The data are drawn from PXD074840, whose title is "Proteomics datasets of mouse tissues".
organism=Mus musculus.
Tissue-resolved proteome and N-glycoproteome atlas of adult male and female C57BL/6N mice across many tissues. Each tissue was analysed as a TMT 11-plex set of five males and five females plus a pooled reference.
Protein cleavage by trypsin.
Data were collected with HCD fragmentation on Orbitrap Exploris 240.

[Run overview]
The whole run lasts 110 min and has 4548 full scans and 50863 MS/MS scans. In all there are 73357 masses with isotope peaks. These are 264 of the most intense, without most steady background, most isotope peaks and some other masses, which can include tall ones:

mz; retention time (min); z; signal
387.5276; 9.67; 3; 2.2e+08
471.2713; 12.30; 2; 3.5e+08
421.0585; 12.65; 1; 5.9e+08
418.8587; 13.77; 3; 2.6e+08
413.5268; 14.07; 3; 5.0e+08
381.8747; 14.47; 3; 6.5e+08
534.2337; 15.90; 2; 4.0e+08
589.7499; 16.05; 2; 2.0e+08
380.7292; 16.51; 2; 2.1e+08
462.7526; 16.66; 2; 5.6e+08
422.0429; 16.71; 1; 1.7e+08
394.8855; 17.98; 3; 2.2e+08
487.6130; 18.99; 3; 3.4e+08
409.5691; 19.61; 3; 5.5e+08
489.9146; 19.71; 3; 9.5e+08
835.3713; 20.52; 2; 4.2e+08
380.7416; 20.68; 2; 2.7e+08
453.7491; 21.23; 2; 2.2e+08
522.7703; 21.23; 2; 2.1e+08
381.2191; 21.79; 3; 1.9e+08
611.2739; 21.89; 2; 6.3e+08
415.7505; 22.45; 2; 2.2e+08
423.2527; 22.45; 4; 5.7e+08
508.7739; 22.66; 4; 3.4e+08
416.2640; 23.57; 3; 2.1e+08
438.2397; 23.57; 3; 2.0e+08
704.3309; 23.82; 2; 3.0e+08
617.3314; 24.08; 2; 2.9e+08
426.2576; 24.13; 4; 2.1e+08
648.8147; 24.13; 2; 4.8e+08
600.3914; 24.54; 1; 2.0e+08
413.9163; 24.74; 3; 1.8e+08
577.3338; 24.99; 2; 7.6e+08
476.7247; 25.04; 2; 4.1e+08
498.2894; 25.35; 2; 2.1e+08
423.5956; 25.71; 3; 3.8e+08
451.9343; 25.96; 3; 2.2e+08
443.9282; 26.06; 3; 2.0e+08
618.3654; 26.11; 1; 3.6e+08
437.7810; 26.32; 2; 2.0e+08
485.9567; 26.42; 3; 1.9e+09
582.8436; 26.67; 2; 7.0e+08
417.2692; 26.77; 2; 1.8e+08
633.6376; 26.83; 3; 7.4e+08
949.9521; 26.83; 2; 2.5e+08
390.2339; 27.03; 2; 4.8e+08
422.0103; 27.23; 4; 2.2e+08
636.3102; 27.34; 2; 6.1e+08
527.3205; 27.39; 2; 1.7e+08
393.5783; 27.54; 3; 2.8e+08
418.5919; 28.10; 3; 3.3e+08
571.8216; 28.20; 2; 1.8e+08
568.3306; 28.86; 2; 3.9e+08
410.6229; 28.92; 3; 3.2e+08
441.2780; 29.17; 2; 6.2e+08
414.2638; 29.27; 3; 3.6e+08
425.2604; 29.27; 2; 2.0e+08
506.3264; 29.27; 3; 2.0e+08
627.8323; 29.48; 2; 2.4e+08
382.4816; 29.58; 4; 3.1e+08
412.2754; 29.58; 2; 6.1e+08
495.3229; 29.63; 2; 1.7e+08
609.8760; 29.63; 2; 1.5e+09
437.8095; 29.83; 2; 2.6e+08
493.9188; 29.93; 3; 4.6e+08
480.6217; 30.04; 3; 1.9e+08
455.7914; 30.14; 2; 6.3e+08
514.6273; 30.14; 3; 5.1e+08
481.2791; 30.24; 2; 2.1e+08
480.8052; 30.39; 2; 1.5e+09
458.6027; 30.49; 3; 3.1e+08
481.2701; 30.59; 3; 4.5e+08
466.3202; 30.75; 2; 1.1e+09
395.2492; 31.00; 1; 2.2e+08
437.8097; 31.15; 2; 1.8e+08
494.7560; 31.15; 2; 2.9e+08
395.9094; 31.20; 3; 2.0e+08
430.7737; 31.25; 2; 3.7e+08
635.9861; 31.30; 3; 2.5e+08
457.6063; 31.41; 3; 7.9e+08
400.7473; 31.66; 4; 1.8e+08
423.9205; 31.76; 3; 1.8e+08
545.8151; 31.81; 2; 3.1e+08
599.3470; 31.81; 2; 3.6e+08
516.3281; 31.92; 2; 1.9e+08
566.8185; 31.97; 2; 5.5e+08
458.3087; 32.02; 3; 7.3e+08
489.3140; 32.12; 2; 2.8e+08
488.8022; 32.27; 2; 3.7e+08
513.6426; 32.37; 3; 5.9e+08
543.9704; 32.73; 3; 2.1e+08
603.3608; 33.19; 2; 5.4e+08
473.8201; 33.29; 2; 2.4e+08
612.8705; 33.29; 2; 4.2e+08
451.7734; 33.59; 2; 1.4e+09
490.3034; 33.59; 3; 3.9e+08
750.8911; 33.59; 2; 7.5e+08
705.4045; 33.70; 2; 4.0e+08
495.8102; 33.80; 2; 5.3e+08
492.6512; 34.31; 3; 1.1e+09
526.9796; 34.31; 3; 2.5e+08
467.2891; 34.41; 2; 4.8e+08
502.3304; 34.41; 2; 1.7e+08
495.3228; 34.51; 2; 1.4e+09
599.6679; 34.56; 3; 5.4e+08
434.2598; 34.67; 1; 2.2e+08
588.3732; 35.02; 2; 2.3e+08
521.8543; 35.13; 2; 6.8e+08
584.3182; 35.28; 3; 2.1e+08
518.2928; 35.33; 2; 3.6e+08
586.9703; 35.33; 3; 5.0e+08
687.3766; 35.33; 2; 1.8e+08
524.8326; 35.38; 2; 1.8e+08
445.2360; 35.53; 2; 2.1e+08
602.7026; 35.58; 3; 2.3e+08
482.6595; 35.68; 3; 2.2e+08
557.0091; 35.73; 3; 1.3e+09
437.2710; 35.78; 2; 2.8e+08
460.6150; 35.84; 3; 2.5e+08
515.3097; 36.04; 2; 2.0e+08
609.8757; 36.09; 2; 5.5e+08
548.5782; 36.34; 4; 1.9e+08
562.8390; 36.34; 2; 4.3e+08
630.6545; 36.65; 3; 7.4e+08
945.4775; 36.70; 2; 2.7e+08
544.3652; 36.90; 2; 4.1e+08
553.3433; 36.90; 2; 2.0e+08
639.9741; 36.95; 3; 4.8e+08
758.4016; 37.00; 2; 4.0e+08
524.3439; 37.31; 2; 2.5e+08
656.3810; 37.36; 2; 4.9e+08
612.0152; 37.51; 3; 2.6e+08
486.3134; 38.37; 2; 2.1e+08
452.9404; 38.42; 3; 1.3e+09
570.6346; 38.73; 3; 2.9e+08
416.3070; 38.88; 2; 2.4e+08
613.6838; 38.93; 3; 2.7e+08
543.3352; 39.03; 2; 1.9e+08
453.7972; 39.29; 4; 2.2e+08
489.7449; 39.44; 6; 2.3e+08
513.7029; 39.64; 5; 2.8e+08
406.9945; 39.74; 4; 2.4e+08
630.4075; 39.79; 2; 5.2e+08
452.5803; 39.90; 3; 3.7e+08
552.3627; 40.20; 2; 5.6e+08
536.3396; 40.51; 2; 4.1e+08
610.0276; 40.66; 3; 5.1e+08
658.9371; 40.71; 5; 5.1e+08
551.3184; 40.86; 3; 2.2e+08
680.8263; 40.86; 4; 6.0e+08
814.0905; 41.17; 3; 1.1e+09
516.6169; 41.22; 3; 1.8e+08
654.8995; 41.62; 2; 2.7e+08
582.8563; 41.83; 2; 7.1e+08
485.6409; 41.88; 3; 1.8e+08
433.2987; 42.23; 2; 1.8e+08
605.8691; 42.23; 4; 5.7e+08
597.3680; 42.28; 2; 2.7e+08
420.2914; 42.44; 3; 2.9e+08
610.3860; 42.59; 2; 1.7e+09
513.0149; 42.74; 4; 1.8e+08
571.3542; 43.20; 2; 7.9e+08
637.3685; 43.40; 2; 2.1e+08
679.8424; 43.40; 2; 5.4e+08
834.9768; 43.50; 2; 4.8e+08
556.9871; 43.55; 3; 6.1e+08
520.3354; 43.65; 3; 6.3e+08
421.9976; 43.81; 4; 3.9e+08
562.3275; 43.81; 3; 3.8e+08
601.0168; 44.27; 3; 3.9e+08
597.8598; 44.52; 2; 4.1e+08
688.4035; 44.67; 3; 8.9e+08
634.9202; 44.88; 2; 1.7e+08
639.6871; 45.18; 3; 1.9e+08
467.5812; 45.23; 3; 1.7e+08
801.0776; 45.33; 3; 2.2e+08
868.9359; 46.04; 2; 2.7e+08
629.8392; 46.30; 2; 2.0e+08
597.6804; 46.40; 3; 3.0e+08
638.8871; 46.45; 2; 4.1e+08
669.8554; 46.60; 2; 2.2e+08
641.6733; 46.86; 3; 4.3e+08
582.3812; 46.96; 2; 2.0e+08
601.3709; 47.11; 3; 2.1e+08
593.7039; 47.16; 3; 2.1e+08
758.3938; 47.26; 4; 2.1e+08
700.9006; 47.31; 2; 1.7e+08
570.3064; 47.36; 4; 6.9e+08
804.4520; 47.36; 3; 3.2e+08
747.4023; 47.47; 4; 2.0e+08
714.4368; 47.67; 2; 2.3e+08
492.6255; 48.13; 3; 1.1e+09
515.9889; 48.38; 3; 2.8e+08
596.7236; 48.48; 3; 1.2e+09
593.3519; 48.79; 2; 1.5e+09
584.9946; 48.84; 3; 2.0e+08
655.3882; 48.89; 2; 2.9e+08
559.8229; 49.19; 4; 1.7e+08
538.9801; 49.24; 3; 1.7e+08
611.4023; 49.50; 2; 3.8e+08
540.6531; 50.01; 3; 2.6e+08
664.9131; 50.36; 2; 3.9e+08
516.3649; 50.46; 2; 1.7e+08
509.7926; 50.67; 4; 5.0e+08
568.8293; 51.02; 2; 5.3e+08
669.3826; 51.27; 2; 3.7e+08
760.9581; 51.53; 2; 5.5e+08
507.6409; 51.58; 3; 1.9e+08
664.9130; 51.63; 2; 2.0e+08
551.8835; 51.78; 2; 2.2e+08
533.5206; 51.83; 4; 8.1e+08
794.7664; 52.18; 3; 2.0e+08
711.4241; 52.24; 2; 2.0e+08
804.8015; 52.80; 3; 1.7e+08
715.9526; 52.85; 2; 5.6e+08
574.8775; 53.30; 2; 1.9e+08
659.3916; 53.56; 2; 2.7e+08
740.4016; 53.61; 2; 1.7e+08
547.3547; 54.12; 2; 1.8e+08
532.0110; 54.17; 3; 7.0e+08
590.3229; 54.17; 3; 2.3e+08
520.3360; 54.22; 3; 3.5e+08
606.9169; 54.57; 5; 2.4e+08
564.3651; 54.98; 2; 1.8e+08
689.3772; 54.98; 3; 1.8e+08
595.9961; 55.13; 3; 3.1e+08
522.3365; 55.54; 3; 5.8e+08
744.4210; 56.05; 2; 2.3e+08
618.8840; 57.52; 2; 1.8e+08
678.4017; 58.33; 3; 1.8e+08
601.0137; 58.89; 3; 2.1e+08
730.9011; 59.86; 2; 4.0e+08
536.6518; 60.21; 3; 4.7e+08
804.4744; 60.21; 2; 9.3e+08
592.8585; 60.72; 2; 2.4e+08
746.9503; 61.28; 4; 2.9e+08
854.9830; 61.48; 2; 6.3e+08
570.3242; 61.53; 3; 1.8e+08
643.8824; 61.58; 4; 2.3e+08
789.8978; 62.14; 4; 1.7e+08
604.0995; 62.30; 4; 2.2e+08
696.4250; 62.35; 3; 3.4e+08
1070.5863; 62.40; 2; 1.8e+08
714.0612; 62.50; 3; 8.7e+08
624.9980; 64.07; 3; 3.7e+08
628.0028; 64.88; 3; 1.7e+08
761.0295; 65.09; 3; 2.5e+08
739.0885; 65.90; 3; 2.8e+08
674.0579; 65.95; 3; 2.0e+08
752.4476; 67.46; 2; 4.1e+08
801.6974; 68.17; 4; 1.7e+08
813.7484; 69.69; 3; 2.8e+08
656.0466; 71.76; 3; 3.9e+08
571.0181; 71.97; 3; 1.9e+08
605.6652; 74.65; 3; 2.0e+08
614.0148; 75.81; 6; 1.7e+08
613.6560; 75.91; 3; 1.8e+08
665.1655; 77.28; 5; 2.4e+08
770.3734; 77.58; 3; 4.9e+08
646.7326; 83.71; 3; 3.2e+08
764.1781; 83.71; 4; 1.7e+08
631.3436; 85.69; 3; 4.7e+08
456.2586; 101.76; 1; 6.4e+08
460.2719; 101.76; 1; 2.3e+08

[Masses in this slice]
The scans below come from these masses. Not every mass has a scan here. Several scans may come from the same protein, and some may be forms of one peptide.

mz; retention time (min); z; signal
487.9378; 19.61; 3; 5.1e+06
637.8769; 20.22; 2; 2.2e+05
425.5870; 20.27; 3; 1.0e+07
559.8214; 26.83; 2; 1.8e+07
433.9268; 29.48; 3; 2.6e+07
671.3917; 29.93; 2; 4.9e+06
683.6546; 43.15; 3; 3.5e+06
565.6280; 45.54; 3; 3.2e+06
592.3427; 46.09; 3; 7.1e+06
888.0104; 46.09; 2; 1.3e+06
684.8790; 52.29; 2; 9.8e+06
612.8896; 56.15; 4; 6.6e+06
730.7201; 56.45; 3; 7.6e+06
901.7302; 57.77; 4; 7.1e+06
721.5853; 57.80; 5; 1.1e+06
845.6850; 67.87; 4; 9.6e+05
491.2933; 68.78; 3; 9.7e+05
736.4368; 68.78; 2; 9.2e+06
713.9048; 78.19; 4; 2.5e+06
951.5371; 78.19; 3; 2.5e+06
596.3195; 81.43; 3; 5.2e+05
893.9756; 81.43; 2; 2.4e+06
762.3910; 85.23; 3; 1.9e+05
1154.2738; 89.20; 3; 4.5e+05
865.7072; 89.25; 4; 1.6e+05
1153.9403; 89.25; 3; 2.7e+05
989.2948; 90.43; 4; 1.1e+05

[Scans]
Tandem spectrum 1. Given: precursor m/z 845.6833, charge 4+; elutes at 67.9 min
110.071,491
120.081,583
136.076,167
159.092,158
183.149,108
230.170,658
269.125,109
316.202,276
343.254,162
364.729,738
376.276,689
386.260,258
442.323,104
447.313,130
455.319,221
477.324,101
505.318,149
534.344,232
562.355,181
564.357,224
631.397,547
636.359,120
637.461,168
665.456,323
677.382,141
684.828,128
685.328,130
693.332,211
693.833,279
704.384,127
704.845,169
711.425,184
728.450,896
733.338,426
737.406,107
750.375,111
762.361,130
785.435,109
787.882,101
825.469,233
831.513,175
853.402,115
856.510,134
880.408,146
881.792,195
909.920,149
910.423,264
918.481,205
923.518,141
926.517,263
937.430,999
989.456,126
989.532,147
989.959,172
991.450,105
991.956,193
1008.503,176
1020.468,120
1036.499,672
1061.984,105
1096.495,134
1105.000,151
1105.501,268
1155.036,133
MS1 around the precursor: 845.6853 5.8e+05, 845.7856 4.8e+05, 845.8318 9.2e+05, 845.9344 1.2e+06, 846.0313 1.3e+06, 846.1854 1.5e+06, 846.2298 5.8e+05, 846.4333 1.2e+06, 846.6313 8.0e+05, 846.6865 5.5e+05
Ion assignments:
110.071,immonium H
136.076,immonium Y
230.170,intact tag
316.202,y4^2+
343.254,b1
364.729,y5^2+
376.276,y1
447.313,y2
534.344,y3
631.397,y4
704.384,b4
711.425,y5-NH3
728.450,y5
785.435,b5-H2O
856.510,y7
909.920,b14^2+
910.423,b14^2+ iso1
918.481,b6
991.450,b15^2+
991.956,b15^2+ iso1
1061.984,b17-NH3^2+
1105.000,b18-H2O^2+
1105.501,b18-NH3^2+
1155.036,b19-NH3^2+
What it could be:
- (+229.16)-LETMVDALSSC(+57.02)HMNYGTSVVVGAPPSAK(+229.16) (prob. 0.90)

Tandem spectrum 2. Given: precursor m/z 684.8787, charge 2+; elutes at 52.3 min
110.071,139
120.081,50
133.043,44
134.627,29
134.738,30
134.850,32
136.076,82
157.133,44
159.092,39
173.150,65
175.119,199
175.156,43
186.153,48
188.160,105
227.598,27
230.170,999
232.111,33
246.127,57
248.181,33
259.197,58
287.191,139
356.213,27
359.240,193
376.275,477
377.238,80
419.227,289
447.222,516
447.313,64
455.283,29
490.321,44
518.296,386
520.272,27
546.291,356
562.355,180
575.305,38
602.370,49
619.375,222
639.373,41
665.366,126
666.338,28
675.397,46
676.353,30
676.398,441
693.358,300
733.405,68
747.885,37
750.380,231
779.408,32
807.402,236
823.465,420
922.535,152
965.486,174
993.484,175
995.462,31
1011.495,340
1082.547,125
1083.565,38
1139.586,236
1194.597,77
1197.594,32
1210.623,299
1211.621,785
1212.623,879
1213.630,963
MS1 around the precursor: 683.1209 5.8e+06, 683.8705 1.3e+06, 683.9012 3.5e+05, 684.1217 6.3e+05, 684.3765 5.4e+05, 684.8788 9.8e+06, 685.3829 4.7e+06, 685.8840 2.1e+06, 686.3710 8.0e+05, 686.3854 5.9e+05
Ion assignments:
120.081,immonium F
133.043,immonium C(cam)
159.092,immonium W
230.170,intact tag
259.197,a1
287.191,b1
376.275,y1
419.227,a2
447.222,b2
518.296,a3
546.291,b3
562.355,y2
619.375,y3
665.366,a4
676.398,y4
693.358,b4
750.380,b5
779.408,a6
807.402,b6
823.465,y5
922.535,y6
965.486,a7
993.484,b7
What it could be:
- (+229.16)-GC(+57.02)VFGGWK(+229.16) (prob. 0.99)

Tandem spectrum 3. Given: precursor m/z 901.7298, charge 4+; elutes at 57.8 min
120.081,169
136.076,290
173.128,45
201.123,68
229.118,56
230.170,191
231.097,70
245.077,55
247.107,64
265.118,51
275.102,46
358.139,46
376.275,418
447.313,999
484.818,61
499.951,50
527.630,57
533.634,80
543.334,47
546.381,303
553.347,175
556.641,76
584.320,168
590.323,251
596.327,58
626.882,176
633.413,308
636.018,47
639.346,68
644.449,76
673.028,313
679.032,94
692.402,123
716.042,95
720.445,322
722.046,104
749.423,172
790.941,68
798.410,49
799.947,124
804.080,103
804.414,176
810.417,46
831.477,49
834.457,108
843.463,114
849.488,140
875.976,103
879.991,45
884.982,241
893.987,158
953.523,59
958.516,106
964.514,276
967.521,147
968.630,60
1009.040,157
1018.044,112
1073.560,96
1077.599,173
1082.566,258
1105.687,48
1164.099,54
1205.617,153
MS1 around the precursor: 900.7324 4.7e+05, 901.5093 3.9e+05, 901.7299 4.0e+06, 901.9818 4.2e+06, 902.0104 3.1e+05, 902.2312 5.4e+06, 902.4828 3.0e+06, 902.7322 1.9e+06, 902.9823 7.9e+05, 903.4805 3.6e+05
Ion assignments:
120.081,immonium F
136.076,immonium Y
173.128,TV-CO internal
201.123,TV internal
229.118,LD internal
230.170,intact tag
231.097,TE internal
245.077,DE internal
247.107,YT-H2O internal
265.118,YT internal
376.275,y1
447.313,y2
484.818,b5^2+
499.951,b9^3+
533.634,b10^3+
546.381,y3
553.347,b6^2+
596.327,b12^3+
626.882,b7^2+
633.413,y4
644.449,b2
679.032,b14^3+
692.402,b8^2+
720.445,y5
722.046,b15^3+
749.423,b9^2+
790.941,b10-H2O^2+
799.947,b10^2+
831.477,y6-H2O
834.457,b11-H2O^2+
843.463,b11^2+
849.488,y6
884.982,b12-H2O^2+
893.987,b12^2+
958.516,b13-H2O^2+
964.514,y7
967.521,b13^2+
968.630,b5
1009.040,b14-H2O^2+
1018.044,b14^2+
1073.560,b15-H2O^2+
1077.599,y8
1082.566,b15^2+
1105.687,b6
1164.099,b16^2+
1205.617,b17-H2O^2+
What it could be:
- (+229.16)-GK(+229.16)PVQHFMNTSTFTEYTVLDESSVAK(+229.16) (prob. 0.99)

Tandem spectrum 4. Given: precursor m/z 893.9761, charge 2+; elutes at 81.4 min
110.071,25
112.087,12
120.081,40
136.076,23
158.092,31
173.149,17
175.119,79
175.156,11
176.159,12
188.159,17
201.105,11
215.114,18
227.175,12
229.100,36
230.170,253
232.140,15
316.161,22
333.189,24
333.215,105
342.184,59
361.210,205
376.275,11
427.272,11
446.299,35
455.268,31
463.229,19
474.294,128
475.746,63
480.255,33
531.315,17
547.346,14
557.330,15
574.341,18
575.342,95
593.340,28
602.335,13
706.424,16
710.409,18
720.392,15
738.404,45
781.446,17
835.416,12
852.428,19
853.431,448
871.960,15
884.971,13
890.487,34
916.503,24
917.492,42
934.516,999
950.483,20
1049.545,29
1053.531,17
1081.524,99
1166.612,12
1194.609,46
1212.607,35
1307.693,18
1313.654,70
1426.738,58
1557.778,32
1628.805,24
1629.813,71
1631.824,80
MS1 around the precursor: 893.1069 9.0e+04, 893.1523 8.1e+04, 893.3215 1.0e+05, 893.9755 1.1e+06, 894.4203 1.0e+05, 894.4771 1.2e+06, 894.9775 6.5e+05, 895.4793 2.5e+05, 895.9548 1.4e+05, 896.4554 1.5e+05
Ion assignments:
112.087,immonium R-NH3
120.081,immonium F
136.076,immonium Y
158.092,y1-NH3
175.119,y1
201.105,PM-CO internal
215.114,y2-NH3
227.175,LL internal
229.100,PM internal
230.170,intact tag
232.140,y2
316.161,y3-NH3
333.189,y3
333.215,a1
342.184,PML internal
361.210,b1
446.299,a2
455.268,PMLL internal
463.229,y4-NH3
474.294,b2
480.255,y4
547.346,a3
557.330,b3-H2O
575.342,b3
593.340,y5
602.335,PMLLF internal
706.424,y6
710.409,a4
720.392,b4-H2O
738.404,b4
835.416,b5-H2O
853.431,b5
884.971,parent-H2O^2+
916.503,y8-H2O
917.492,y8-NH3
934.516,y8
950.483,b6
1049.545,y9
1053.531,a7
1081.524,b7
1166.612,a8
1194.609,b8
1212.607,y10
1307.693,b9
1313.654,y11
1426.738,y12
What it could be:
- (+229.16)-MLTYDPMLLFTGR (prob. 0.99)

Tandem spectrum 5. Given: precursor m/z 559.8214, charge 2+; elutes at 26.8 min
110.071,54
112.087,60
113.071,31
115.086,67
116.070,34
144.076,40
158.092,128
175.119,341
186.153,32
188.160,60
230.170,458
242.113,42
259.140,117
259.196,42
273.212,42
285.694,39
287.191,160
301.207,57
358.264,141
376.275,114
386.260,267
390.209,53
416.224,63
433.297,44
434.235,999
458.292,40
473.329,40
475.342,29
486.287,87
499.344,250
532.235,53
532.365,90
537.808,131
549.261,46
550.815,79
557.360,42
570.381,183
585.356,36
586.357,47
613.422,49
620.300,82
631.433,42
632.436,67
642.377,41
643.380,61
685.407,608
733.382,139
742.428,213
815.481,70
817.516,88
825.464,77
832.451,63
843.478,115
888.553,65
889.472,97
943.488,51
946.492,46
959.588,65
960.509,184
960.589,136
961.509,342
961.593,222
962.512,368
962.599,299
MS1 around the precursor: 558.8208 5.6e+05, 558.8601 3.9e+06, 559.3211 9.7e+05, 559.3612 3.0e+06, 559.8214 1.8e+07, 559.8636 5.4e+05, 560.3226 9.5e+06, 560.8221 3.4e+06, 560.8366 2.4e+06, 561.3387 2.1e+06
Ion assignments:
112.087,immonium R-NH3
158.092,y1-NH3
175.119,y1
230.170,intact tag
259.140,y2-NH3
259.196,a1
287.191,b1
358.264,a2
386.260,b2
416.224,y4-H2O
434.235,y4
499.344,b3
532.235,y5-NH3
549.261,y5
550.815,parent-H2O^2+
570.381,b4
620.300,y6
685.407,b5
733.382,y7
742.428,b6
815.481,a7
825.464,b7-H2O
832.451,y8
843.478,b7
What it could be:
- (+229.16)-GVLADGTTR (prob. 0.99)
Looks chimeric with: (+229.16)-AGQVGVK(+229.16) (2+, m/z 558.86): y1 376.275, y2 475.342, b3 486.287, y3 532.365, b4 585.356, y4 631.433, b5 642.377

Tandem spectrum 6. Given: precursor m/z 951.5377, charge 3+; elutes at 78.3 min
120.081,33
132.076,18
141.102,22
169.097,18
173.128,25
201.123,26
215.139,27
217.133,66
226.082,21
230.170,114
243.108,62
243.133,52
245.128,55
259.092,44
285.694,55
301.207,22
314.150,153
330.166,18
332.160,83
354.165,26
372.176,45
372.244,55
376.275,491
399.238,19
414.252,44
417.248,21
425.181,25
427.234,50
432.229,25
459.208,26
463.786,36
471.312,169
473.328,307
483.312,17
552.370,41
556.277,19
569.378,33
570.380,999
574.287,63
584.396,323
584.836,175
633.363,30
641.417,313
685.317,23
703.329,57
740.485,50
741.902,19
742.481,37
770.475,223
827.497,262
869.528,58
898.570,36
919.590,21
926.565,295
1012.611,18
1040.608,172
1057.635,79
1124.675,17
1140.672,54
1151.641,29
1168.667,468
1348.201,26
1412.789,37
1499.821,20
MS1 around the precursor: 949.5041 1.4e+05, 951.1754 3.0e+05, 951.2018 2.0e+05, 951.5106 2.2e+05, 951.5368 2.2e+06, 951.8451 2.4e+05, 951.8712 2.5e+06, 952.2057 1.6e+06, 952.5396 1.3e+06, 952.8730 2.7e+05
Ion assignments:
120.081,immonium F
141.102,AP-CO internal
169.097,AP internal
173.128,SI-CO internal
201.123,SI internal
215.139,IE-CO internal
217.133,PF-CO internal
230.170,intact tag
243.108,NQ internal
243.133,IE internal
245.128,PF internal
259.092,EE internal
285.694,y3^2+
301.207,b1
314.150,PFS-H2O internal
330.166,SIE internal
332.160,PFS internal
354.165,IEE-H2O internal
372.176,IEE internal
372.244,b2
376.275,y1
399.238,VLW internal
459.208,SIEE internal
471.312,b3
473.328,y2
552.370,y3-H2O
570.380,y3
574.287,PFSIE internal
584.396,b4
641.417,y4
703.329,PFSIEE internal
740.485,y5
742.481,a5
770.475,b5
827.497,b6
869.528,y6
898.570,a7
926.565,b7
1012.611,a8
1040.608,b8
1140.672,a9
1151.641,b9-NH3
1168.667,b9
1412.789,b11
1499.821,b12
What it could be:
- (+229.16)-AAVLWGVNQPFSIEEIEVAPPK(+229.16) (prob. 0.99)

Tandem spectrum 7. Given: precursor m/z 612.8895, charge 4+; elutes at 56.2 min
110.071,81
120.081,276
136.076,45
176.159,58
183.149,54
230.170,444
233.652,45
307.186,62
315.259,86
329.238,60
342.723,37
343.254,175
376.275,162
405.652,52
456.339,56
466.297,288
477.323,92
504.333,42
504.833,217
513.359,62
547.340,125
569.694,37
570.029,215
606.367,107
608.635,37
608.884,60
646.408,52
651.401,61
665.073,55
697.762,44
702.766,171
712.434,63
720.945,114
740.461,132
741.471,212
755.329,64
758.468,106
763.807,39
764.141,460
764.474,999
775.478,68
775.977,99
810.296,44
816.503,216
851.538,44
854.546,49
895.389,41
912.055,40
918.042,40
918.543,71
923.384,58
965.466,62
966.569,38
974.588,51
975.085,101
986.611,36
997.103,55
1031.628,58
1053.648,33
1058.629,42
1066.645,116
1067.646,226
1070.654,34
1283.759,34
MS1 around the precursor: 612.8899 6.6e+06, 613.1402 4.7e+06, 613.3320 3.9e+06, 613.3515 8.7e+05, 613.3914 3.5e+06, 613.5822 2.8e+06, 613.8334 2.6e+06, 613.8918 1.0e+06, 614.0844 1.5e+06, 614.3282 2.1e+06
Ion assignments:
120.081,immonium F
230.170,intact tag
315.259,a1
343.254,b1
376.275,y1
456.339,b2
504.333,y2
504.833,y4^2+
513.359,b3
570.029,y8^3+
608.635,parent-NH3^4+
608.884,parent-NH3^4+ iso1
651.401,y3
665.073,y11^3+
702.766,y12^3+
712.434,b9-NH3^2+
720.945,b9^2+
741.471,b5
854.546,b6
912.055,y9^2+
997.103,y11^2+
1053.648,y12^2+
What it could be:
- (+229.16)-IIGIDINK(+229.16)DK(+229.16)FQK(+229.16) (prob. 0.99)

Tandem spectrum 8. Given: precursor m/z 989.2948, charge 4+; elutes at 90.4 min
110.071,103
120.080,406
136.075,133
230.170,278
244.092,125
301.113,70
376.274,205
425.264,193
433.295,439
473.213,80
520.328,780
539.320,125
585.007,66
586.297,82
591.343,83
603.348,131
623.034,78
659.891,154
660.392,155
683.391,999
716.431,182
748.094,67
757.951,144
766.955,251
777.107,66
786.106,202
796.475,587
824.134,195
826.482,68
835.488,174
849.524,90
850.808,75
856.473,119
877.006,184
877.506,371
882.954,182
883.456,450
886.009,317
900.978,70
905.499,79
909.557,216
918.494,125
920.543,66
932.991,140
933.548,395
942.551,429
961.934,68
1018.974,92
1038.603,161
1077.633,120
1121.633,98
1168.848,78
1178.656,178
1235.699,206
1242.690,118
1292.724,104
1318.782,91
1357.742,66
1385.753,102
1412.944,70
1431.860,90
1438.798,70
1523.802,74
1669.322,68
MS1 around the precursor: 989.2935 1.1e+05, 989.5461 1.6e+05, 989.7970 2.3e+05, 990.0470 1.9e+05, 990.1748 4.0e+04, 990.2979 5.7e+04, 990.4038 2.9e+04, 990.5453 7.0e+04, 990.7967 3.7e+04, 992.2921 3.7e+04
Ion assignments:
110.071,immonium H
120.080,immonium F
136.075,immonium Y
230.170,intact tag
244.092,DQ internal
301.113,NEG internal
376.274,y1
425.264,b3^2+
433.295,y2
473.213,PFNN internal
520.328,y3
539.320,b5^2+
586.297,PFNNI internal
603.348,b6^2+
659.891,b7^2+
660.392,b7^2+ iso1
683.391,y4
716.431,b8^2+
748.094,b15^3+
757.951,b9-H2O^2+
766.955,b9^2+
786.106,b16^3+
796.475,y5
826.482,b10-H2O^2+
835.488,b10^2+
849.524,b3
877.006,b11-H2O^2+
877.506,b11-H2O^2+ iso1
886.009,b11^2+
909.557,y6
933.548,b12-H2O^2+
942.551,b12^2+
1038.603,y7
1077.633,b5
1121.633,b15^2+
1178.656,b16^2+
1242.690,y9
1318.782,b7
1431.860,b8
What it could be:
- (+229.16)-K(+229.16)FDLDQLITHTLPFNNINEGFELLYSGK(+229.16) (prob. 0.99)

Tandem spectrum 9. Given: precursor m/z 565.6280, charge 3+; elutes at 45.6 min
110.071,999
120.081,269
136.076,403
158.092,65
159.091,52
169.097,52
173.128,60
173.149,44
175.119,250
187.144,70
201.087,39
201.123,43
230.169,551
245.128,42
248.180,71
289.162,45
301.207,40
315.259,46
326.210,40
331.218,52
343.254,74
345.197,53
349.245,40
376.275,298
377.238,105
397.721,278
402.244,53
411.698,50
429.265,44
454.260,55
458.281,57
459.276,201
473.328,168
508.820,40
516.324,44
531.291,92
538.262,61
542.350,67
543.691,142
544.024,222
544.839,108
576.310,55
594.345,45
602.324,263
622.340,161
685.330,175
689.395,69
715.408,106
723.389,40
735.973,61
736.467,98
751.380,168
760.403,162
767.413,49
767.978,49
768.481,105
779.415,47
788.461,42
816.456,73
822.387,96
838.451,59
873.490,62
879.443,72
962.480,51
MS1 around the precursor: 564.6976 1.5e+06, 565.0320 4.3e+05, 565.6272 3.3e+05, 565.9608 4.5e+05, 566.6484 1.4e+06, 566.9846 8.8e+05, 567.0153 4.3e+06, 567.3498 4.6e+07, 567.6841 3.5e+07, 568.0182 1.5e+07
Ion assignments:
110.071,immonium H
120.081,immonium F
136.076,immonium Y
158.092,y1-NH3
175.119,y1
230.169,intact tag
345.197,b1
411.698,y6^2+
458.281,b2
538.262,y4
685.330,y5
760.403,b5
822.387,y6
873.490,b6
What it could be:
- (+229.16)-DITSNIHFEAYR (prob. 0.99)

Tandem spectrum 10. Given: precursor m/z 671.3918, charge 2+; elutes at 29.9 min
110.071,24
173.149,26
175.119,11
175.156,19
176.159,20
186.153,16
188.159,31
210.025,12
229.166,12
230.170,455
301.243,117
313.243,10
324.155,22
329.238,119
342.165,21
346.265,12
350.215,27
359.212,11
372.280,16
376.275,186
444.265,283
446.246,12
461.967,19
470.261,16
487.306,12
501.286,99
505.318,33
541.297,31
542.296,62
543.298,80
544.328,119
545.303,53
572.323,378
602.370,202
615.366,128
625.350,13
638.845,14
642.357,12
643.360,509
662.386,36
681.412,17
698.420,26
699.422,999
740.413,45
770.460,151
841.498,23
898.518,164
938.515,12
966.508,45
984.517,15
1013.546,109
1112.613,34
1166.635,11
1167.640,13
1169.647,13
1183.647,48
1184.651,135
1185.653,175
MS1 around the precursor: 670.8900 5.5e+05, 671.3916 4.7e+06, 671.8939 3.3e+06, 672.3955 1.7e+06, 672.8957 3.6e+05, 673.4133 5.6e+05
Ion assignments:
230.170,intact tag
301.243,a1
324.155,PPE internal
329.238,b1
350.215,y4^2+
376.275,y1
444.265,b2
487.306,y2-H2O
501.286,b3
505.318,y2
544.328,a4
572.323,b4
602.370,y3
615.366,a5
625.350,b5-H2O
643.360,b5
662.386,parent-H2O^2+
681.412,y4-H2O
699.422,y4
740.413,b6
770.460,y5
841.498,y6
898.518,y7
938.515,a8
966.508,b8
1013.546,y8
What it could be:
- (+229.16)-VDGAAPPEK(+229.16) (prob. 0.99)

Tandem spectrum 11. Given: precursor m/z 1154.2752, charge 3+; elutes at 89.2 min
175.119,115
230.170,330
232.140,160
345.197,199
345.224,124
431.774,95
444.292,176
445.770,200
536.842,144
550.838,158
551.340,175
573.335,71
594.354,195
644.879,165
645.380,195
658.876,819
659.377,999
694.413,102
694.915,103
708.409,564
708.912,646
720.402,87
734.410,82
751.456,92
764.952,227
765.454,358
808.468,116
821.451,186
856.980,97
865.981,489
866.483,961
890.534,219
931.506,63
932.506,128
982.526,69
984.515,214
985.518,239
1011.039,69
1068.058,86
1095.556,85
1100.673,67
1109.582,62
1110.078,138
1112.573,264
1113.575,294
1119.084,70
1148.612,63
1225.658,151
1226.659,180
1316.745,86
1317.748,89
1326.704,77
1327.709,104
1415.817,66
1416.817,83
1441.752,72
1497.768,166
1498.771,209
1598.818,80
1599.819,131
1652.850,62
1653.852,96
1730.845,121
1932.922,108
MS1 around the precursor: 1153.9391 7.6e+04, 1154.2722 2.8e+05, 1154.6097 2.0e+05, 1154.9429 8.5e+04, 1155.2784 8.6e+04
Ion assignments:
175.119,y1
230.170,intact tag
232.140,y2
345.197,b1
345.224,y3
444.292,y4
445.770,b4^2+
550.838,b6^2+
551.340,b6^2+ iso1
573.335,y5
594.354,b7^2+
658.876,b8^2+
659.377,b8^2+ iso1
708.409,b9^2+
708.912,b9^2+ iso1
720.402,y6
764.952,b10^2+
765.454,b10^2+ iso1
808.468,b11^2+
821.451,y7
856.980,b12-H2O^2+
865.981,b12^2+
866.483,b12^2+ iso1
890.534,b4
931.506,b13^2+
984.515,y8
985.518,y8 iso1
1100.673,b6
1112.573,y9
1113.575,y9 iso1
1225.658,y10
1226.659,y10 iso1
1316.745,b8
1317.748,b8 iso1
1326.704,y11
1327.709,y11 iso1
1415.817,b9
1416.817,b9 iso1
1497.768,y13
1498.771,y13 iso1
1598.818,y14
1599.819,y14 iso1
What it could be:
- (+229.16)-DSTK(+229.16)PISEVLSDMTGNTIQYTFEVIGR picked at isotope +1 (prob. 0.80)
- (+229.16)-DSTK(+229.16)PISEVLSDMTGN(+0.98)TIQYTFEVIGR (prob. 0.05)
Either deamidation, or the instrument picked a heavier isotope.

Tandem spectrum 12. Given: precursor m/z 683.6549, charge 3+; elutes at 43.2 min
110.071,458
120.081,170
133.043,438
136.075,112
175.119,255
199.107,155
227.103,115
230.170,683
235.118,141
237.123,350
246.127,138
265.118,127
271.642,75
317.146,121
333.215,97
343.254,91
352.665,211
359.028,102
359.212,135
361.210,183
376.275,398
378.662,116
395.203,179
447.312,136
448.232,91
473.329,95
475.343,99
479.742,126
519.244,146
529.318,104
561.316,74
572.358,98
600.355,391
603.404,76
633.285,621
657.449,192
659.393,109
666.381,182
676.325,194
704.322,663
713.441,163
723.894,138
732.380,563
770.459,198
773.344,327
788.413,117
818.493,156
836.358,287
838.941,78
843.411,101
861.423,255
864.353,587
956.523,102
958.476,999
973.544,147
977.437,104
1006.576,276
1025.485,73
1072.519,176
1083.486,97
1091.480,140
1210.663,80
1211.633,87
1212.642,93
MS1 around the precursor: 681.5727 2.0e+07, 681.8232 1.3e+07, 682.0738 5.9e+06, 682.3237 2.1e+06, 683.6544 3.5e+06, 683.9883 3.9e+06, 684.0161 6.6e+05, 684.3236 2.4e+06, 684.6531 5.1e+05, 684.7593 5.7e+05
Ion assignments:
133.043,immonium C(cam)
175.119,y1
230.170,intact tag
359.212,b1
448.232,y3
479.742,y8^2+
519.244,b2
561.316,y4
633.285,b3
676.325,a4
704.322,b4
732.380,y6
836.358,a5
843.411,y7-H2O
861.423,y7
864.353,b5
958.476,y8
977.437,b6
1072.519,y9
1091.480,b7
What it could be:
- (+229.16)-EC(+57.02)NAC(+57.02)LNPEGNLC(+57.02)IR (prob. 0.99)

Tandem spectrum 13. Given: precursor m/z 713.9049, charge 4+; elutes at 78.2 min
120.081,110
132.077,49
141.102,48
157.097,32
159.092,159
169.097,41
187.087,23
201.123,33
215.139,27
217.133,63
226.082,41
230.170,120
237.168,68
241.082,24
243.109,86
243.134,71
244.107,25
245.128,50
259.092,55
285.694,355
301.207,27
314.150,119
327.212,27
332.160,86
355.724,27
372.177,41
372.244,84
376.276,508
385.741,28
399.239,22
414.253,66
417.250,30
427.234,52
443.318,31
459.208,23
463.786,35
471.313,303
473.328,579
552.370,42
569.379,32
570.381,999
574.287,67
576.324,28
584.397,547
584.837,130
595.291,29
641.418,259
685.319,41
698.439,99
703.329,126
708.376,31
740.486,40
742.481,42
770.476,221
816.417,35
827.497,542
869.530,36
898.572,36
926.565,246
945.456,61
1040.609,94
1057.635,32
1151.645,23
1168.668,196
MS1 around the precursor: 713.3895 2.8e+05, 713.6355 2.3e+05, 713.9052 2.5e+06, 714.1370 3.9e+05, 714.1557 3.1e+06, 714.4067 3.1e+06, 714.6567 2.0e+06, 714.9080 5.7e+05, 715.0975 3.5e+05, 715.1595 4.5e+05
Same neutral mass as scan 6, at another charge and at about the same time. Shared peaks include scan 6's b9, y1, y2, y3, y3^2+, y4, y5 and y6.
Ion assignments:
120.081,immonium F
141.102,AP-CO internal
157.097,GV internal
159.092,immonium W
169.097,AP internal
201.123,SI internal
215.139,IE-CO internal
217.133,PF-CO internal
230.170,intact tag
237.168,y2^2+
241.082,EE-H2O internal
243.109,NQ internal
243.134,IE internal
244.107,WG internal
245.128,PF internal
259.092,EE internal
285.694,y3^2+
301.207,b1
314.150,PFS-H2O internal
332.160,PFS internal
372.177,IEE internal
372.244,b2
376.276,y1
399.239,VLW internal
443.318,a3
459.208,SIEE internal
471.313,b3
473.328,y2
552.370,y3-H2O
570.381,y3
574.287,PFSIE internal
584.397,b4
641.418,y4
703.329,PFSIEE internal
740.486,y5
742.481,a5
770.476,b5
827.497,b6
869.530,y6
898.572,a7
926.565,b7
1040.609,b8
1151.645,b9-NH3
1168.668,b9
What it could be:
- (+229.16)-AAVLWGVNQPFSIEEIEVAPPK(+229.16) (prob. 0.99)

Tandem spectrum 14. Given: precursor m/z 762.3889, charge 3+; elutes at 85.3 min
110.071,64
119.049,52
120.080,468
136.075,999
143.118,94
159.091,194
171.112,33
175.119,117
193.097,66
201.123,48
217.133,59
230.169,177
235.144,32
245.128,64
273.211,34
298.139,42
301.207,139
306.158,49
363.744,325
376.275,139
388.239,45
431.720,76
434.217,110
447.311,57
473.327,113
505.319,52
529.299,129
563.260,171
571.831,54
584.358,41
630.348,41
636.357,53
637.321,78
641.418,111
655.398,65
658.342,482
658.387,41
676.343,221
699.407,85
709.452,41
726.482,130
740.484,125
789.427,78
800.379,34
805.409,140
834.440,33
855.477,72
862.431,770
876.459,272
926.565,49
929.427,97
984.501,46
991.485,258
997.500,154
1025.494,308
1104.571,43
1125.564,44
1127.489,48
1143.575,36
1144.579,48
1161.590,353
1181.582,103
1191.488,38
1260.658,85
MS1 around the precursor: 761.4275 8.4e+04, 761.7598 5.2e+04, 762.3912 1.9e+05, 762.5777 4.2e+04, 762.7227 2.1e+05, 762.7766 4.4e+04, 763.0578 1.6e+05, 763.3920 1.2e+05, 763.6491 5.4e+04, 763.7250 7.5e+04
Ion assignments:
120.080,immonium F
136.075,immonium Y
143.118,GI-CO internal
171.112,GI internal
175.119,y1
201.123,SI internal
230.169,intact tag
273.211,a1
301.207,b1
306.158,y2
434.217,y3
529.299,b3
563.260,y4
630.348,a4
658.342,b4
676.343,y5
789.427,y6
805.409,b5
834.440,a6
862.431,b6
876.459,y7
991.485,y8
997.500,a7
1025.494,b7
1104.571,y9
1143.575,y10-H2O
1144.579,y10-H2O iso1
1161.590,y10
1181.582,b9
1260.658,y11
What it could be:
- (+229.16)-APMEFGYVGIDSILEQMR (prob. 0.99)
Looks chimeric with: (+229.16)-FMEYEM(+15.99)DLTFVGVVGMLDPPRK(+229.16) (4+, m/z 762.90): y1 376.275, b3 637.321, y4 726.482, b4 800.379, b5 929.427, b7 1191.488

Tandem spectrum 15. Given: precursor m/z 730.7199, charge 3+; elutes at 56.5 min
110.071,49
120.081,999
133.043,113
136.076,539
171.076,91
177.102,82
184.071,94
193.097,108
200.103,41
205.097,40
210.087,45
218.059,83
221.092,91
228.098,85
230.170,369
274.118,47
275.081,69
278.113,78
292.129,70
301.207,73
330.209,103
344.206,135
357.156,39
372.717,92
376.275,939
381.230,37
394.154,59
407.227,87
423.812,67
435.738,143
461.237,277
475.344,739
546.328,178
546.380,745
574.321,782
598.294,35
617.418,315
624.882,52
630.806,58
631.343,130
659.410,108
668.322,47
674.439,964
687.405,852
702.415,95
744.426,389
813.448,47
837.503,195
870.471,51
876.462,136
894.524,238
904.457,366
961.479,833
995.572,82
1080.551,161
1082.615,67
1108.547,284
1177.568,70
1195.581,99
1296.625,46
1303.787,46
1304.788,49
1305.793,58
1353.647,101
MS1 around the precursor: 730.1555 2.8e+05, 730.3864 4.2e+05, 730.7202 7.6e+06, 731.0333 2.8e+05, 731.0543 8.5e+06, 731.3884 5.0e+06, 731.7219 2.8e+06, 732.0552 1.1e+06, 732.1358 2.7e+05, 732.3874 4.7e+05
Ion assignments:
120.081,immonium F
133.043,immonium C(cam)
136.076,immonium Y
177.102,GF-CO internal
193.097,GY-CO internal
200.103,GAA internal
205.097,GF internal
218.059,GC(+57.02) internal
221.092,GY internal
230.170,intact tag
274.118,GFS-H2O internal
275.081,GC(+57.02)G internal
278.113,GYG internal
292.129,GFS internal
301.207,b1
376.275,y1
461.237,b2
475.344,y2
546.328,a3
546.380,y3
574.321,b3
617.418,y4
659.410,a4
674.439,y5
687.405,b4
744.426,b5
837.503,y6
876.462,a6
894.524,y7
904.457,b6
961.479,b7
995.572,y8
1080.551,a8
1108.547,b8
1177.568,b9-H2O
1195.581,b9
1296.625,b10
1353.647,b11
What it could be:
- (+229.16)-AC(+57.02)LIGC(+57.02)GFSTGYGAAVK(+229.16) (prob. 0.99)

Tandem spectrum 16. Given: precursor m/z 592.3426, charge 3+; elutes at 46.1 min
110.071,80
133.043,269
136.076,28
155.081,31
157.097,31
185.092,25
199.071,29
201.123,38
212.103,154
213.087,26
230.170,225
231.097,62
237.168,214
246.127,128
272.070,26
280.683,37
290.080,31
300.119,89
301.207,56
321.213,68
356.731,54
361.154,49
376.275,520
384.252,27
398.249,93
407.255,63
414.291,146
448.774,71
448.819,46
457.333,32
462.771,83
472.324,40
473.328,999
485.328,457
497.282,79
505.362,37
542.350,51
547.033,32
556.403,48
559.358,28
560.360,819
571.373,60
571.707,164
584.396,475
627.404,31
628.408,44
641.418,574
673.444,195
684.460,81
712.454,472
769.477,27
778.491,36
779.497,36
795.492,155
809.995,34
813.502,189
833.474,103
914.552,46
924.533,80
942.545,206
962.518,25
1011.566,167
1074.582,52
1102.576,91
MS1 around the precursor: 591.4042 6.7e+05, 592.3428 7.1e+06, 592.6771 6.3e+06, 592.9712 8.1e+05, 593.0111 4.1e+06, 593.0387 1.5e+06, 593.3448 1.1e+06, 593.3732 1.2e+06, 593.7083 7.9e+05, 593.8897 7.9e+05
Ion assignments:
133.043,immonium C(cam)
157.097,VG internal
185.092,SP internal
201.123,IS internal
213.087,TE-H2O internal
230.170,intact tag
231.097,TE internal
237.168,y2^2+
272.070,EC(+57.02)-H2O internal
280.683,y3^2+
290.080,EC(+57.02) internal
301.207,b1
361.154,C(+57.02)IS internal
376.275,y1
414.291,b2
457.333,a3
473.328,y2
485.328,b3
542.350,y3-H2O
556.403,a4
560.360,y3
584.396,b4
641.418,b5
673.444,y4
684.460,a6
712.454,b6
795.492,b7-H2O
813.502,b7
833.474,y5
914.552,a8
924.533,b8-H2O
942.545,b8
962.518,y6
1074.582,a9
1102.576,b9
What it could be:
- (+229.16)-ALAVGATEC(+57.02)ISPK(+229.16) (prob. 0.99)

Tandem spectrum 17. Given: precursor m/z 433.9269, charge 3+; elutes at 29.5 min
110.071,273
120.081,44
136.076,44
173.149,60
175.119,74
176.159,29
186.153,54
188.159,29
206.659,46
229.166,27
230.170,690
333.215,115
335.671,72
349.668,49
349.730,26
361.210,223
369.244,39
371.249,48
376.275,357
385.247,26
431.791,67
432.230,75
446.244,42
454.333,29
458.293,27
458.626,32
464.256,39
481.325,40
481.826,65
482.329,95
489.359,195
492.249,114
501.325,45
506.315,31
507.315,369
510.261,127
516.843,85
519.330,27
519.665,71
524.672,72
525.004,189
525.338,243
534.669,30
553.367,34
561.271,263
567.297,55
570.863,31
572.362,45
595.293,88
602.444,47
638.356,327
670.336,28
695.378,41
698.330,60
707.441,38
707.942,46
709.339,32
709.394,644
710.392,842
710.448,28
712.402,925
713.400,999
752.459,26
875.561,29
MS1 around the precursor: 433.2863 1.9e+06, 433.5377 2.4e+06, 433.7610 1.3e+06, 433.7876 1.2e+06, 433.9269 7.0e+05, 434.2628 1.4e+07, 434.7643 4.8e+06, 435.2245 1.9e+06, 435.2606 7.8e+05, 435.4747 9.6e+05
Ion assignments:
110.071,immonium H
230.170,intact tag
349.668,b4^2+
376.275,y1
446.244,b2
489.359,y2
561.271,b3
602.444,y3
670.336,a4
698.330,b4
What it could be:
- (+229.16)-TDDHIIK(+229.16) (prob. 0.90)

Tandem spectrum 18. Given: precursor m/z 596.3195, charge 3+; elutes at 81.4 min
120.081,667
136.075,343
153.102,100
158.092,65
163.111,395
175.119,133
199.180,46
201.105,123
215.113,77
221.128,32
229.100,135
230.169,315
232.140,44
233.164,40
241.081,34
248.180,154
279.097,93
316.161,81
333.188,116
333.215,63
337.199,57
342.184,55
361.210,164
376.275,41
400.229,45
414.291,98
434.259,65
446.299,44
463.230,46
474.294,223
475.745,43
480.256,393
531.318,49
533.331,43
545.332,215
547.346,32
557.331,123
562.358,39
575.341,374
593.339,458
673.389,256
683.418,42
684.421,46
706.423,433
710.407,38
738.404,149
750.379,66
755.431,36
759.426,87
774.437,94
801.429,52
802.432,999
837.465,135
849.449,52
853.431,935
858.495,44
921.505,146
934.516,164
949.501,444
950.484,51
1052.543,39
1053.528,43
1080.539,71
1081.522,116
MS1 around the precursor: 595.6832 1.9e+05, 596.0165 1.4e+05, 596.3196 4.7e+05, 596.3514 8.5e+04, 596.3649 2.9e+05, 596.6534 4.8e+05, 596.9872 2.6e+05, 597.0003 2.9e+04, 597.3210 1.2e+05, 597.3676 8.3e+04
Same neutral mass as scan 4, at another charge and at about the same time. The peaks in common include that scan's b7, y1, y2, y3, y4, y5, y6 and y8.
Ion assignments:
120.081,immonium F
136.075,immonium Y
158.092,y1-NH3
175.119,y1
201.105,PM-CO internal
215.113,y2-NH3
229.100,PM internal
230.169,intact tag
232.140,y2
279.097,YD internal
316.161,y3-NH3
333.188,y3
333.215,a1
342.184,PML internal
361.210,b1
446.299,a2
463.230,y4-NH3
474.294,b2
480.256,y4
547.346,a3
557.331,b3-H2O
575.341,b3
593.339,y5
706.423,y6
710.407,a4
738.404,b4
837.465,y7
853.431,b5
934.516,y8
950.484,b6
1053.528,a7
1081.522,b7
What it could be:
- (+229.16)-MLTYDPMLLFTGR (prob. 0.99)

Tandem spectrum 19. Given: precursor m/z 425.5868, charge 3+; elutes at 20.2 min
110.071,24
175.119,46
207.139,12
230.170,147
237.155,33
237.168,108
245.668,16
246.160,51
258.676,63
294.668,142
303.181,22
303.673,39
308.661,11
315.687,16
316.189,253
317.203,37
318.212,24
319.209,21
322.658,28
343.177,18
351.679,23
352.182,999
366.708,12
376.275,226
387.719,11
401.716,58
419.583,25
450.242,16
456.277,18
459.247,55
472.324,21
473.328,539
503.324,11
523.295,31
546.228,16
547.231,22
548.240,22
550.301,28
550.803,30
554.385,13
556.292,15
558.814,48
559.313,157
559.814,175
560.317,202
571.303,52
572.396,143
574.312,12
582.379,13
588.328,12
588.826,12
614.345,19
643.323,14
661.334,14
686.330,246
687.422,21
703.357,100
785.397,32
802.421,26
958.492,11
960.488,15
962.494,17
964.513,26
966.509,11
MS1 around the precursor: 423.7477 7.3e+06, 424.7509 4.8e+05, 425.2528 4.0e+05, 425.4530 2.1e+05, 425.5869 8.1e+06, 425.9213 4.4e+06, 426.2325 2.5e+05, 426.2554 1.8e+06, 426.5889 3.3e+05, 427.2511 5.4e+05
Ion assignments:
230.170,intact tag
237.155,b2^2+
237.168,y2^2+
294.668,b3^2+
317.203,b1
343.177,b4-H2O^2+
352.182,b4^2+
376.275,y1
401.716,b5^2+
419.583,parent-H2O^3+
450.242,b6^2+
456.277,b2-NH3
473.328,y2
554.385,y3-H2O
571.303,b3-NH3
572.396,y3
588.328,b3
686.330,b4-NH3
687.422,y4
703.357,b4
785.397,b5-NH3
802.421,b5
What it could be:
- (+229.16)-SRDDVPK(+229.16) (prob. 0.99)

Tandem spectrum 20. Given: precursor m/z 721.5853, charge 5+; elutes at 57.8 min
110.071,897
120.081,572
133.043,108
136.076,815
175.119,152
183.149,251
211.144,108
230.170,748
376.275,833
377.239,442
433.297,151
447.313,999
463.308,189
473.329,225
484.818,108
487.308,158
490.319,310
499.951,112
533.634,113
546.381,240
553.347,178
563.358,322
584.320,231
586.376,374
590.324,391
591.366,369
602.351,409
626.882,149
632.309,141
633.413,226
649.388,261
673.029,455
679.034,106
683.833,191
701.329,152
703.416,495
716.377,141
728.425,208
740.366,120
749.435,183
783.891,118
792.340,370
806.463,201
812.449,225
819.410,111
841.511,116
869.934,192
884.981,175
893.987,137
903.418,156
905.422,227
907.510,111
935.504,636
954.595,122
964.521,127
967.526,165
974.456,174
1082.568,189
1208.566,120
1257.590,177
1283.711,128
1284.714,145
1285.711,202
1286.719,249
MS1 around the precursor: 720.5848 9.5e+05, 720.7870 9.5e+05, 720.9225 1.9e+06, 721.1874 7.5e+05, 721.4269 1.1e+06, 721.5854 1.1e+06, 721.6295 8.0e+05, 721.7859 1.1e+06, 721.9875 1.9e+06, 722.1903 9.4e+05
Same neutral mass as scan 3, at another charge and at about the same time. Recurring here: that scan's b13^2+, b14^3+, b15^2+, y1, y2, y3, y4 and y7.
Ion assignments:
110.071,immonium H
120.081,immonium F
136.076,immonium Y
230.170,intact tag
376.275,y1
447.313,y2
484.818,b5^2+
499.951,b9^3+
533.634,b10^3+
546.381,y3
553.347,b6^2+
626.882,b7^2+
633.413,y4
679.034,b14^3+
703.416,y5-NH3
884.981,b12-H2O^2+
893.987,b12^2+
964.521,y7
967.526,b13^2+
1082.568,b15^2+
What it could be:
- (+229.16)-GK(+229.16)PVQHFMNTSTFTEYTVLDESSVAK(+229.16) (prob. 0.99)

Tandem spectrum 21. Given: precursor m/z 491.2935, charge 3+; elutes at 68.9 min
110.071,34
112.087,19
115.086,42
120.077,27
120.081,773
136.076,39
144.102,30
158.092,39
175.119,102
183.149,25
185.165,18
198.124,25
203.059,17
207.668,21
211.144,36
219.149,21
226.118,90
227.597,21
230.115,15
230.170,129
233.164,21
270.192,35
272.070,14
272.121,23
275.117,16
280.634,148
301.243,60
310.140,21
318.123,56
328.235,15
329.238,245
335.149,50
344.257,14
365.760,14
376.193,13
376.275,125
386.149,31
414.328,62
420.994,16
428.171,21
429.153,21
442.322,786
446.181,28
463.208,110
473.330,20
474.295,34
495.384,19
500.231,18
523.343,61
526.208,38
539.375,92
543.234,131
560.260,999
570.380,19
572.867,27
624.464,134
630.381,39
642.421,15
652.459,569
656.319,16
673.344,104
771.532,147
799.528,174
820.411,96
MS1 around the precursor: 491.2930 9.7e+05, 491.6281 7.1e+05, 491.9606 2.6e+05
Ion assignments:
112.087,immonium R-NH3
120.081,immonium F
158.092,y1-NH3
175.119,y1
183.149,IP-CO internal
198.124,PQ-CO internal
211.144,IP internal
226.118,PQ internal
230.170,intact tag
272.121,y4-NH3^2+
280.634,y4^2+
301.243,a1
318.123,y2-NH3
329.238,b1
335.149,y2
386.149,PQC(+57.02) internal
414.328,a2
442.322,b2
446.181,y3-NH3
463.208,y3
539.375,b3
543.234,y4-NH3
560.260,y4
624.464,a4
652.459,b4
656.319,y5-NH3
673.344,y5
771.532,a5
799.528,b5
820.411,y6
What it could be:
- (+229.16)-VIPLFLPQC(+57.02)R (prob. 0.99)

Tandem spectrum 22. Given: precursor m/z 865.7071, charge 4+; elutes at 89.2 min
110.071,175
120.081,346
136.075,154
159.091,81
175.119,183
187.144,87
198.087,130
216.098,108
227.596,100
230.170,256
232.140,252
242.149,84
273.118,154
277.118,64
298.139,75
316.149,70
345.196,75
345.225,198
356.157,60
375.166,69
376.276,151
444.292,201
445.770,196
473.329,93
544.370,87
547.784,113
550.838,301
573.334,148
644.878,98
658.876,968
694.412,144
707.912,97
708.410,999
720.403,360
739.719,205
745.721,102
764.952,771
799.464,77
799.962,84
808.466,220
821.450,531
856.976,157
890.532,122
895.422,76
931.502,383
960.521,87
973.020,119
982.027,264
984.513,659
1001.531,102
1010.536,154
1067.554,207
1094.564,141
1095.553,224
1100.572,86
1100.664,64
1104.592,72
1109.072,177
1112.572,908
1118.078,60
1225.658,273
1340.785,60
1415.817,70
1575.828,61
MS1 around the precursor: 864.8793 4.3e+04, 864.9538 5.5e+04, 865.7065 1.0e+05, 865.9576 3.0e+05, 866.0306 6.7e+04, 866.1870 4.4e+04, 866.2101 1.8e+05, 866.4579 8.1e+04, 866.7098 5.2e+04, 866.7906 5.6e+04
Ion assignments:
120.081,immonium F
136.075,immonium Y
175.119,y1
198.087,NT-H2O internal
216.098,NT internal
230.170,intact tag
232.140,y2
242.149,IQ internal
273.118,TGN internal
277.118,FE internal
298.139,SEV-H2O internal
316.149,SEV internal
345.196,b1
345.225,y3
444.292,y4
445.770,b4^2+
547.784,y9-H2O^2+
550.838,b6^2+
573.334,y5
658.876,b8^2+
708.410,b9^2+
720.403,y6
764.952,b10^2+
799.464,b11-H2O^2+
799.962,b11-NH3^2+
808.466,b11^2+
821.450,y7
856.976,b12-H2O^2+
890.532,b4
931.502,b13^2+
973.020,b14-H2O^2+
982.027,b14^2+
984.513,y8
1001.531,b15-H2O^2+
1010.536,b15^2+
1067.554,b16^2+
1094.564,y9-H2O
1095.553,y9-NH3
1100.664,b6
1109.072,b17-H2O^2+
1112.572,y9
1118.078,b17^2+
1225.658,y10
1415.817,b9
What it could be:
- (+229.16)-DSTK(+229.16)PISEVLSDMTGNTIQYTFEVIGR (prob. 0.99)

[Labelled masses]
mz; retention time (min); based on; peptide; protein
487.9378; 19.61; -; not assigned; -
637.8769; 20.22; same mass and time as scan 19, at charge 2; (+229.16)-SRDDVPK(+229.16); Adh7
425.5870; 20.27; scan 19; (+229.16)-SRDDVPK(+229.16); Adh7
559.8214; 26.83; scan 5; (+229.16)-GVLADGTTR; Adh7
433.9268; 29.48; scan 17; (+229.16)-TDDHIIK(+229.16); Adh7
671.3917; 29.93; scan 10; (+229.16)-VDGAAPPEK(+229.16); Adh7
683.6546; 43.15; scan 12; (+229.16)-EC(+57.02)NAC(+57.02)LNPEGNLC(+57.02)IR; Adh7
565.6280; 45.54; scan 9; (+229.16)-DITSNIHFEAYR; Septin9
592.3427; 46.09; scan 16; (+229.16)-ALAVGATEC(+57.02)ISPK(+229.16); Adh7
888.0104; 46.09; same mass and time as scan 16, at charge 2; (+229.16)-ALAVGATEC(+57.02)ISPK(+229.16); Adh7
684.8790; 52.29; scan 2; (+229.16)-GC(+57.02)VFGGWK(+229.16); Adh7
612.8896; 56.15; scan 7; (+229.16)-IIGIDINK(+229.16)DK(+229.16)FQK(+229.16); Adh7
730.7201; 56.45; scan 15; (+229.16)-AC(+57.02)LIGC(+57.02)GFSTGYGAAVK(+229.16); Adh7
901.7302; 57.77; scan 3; (+229.16)-GK(+229.16)PVQHFMNTSTFTEYTVLDESSVAK(+229.16); Adh7
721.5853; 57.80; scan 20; (+229.16)-GK(+229.16)PVQHFMNTSTFTEYTVLDESSVAK(+229.16); Adh7
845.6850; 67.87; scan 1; (+229.16)-LETMVDALSSC(+57.02)HMNYGTSVVVGAPPSAK(+229.16); Adh7
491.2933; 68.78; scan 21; (+229.16)-VIPLFLPQC(+57.02)R; Adh7
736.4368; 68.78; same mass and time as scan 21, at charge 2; (+229.16)-VIPLFLPQC(+57.02)R; Adh7
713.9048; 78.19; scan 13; (+229.16)-AAVLWGVNQPFSIEEIEVAPPK(+229.16); Adh7
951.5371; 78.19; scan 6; (+229.16)-AAVLWGVNQPFSIEEIEVAPPK(+229.16); Adh7
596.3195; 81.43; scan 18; (+229.16)-MLTYDPMLLFTGR; Adh7
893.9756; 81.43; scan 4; (+229.16)-MLTYDPMLLFTGR; Adh7
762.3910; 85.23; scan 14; (+229.16)-APMEFGYVGIDSILEQMR; Septin9
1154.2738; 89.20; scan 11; (+229.16)-DSTK(+229.16)PISEVLSDMTGNTIQYTFEVIGR picked at isotope +1 (uncertain); Adh7
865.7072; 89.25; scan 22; (+229.16)-DSTK(+229.16)PISEVLSDMTGNTIQYTFEVIGR; Adh7
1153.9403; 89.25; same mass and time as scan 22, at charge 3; (+229.16)-DSTK(+229.16)PISEVLSDMTGNTIQYTFEVIGR; Adh7
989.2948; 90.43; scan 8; (+229.16)-K(+229.16)FDLDQLITHTLPFNNINEGFELLYSGK(+229.16); Adh7

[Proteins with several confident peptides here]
- Scans 1, 2, 3, 4, 5, 6, 7, 8, 10, 11, 12, 13, 15, 16, 17, 18, 19, 20, 21 and 22: 16 peptides of All-trans-retinol dehydrogenase [NAD(+)] ADH7 (Adh7, Q64437). These scans cover residues 12-33, 49-55, 90-114, 121-129, 134-185, 219-312, 316-330 and 339-366 of its 374 residues.
- Scans 9 and 14: 2 peptides of Septin-9 (Septin9, Q80UG5). These scans cover residues 270-287 and 548-559 of its 583 residues.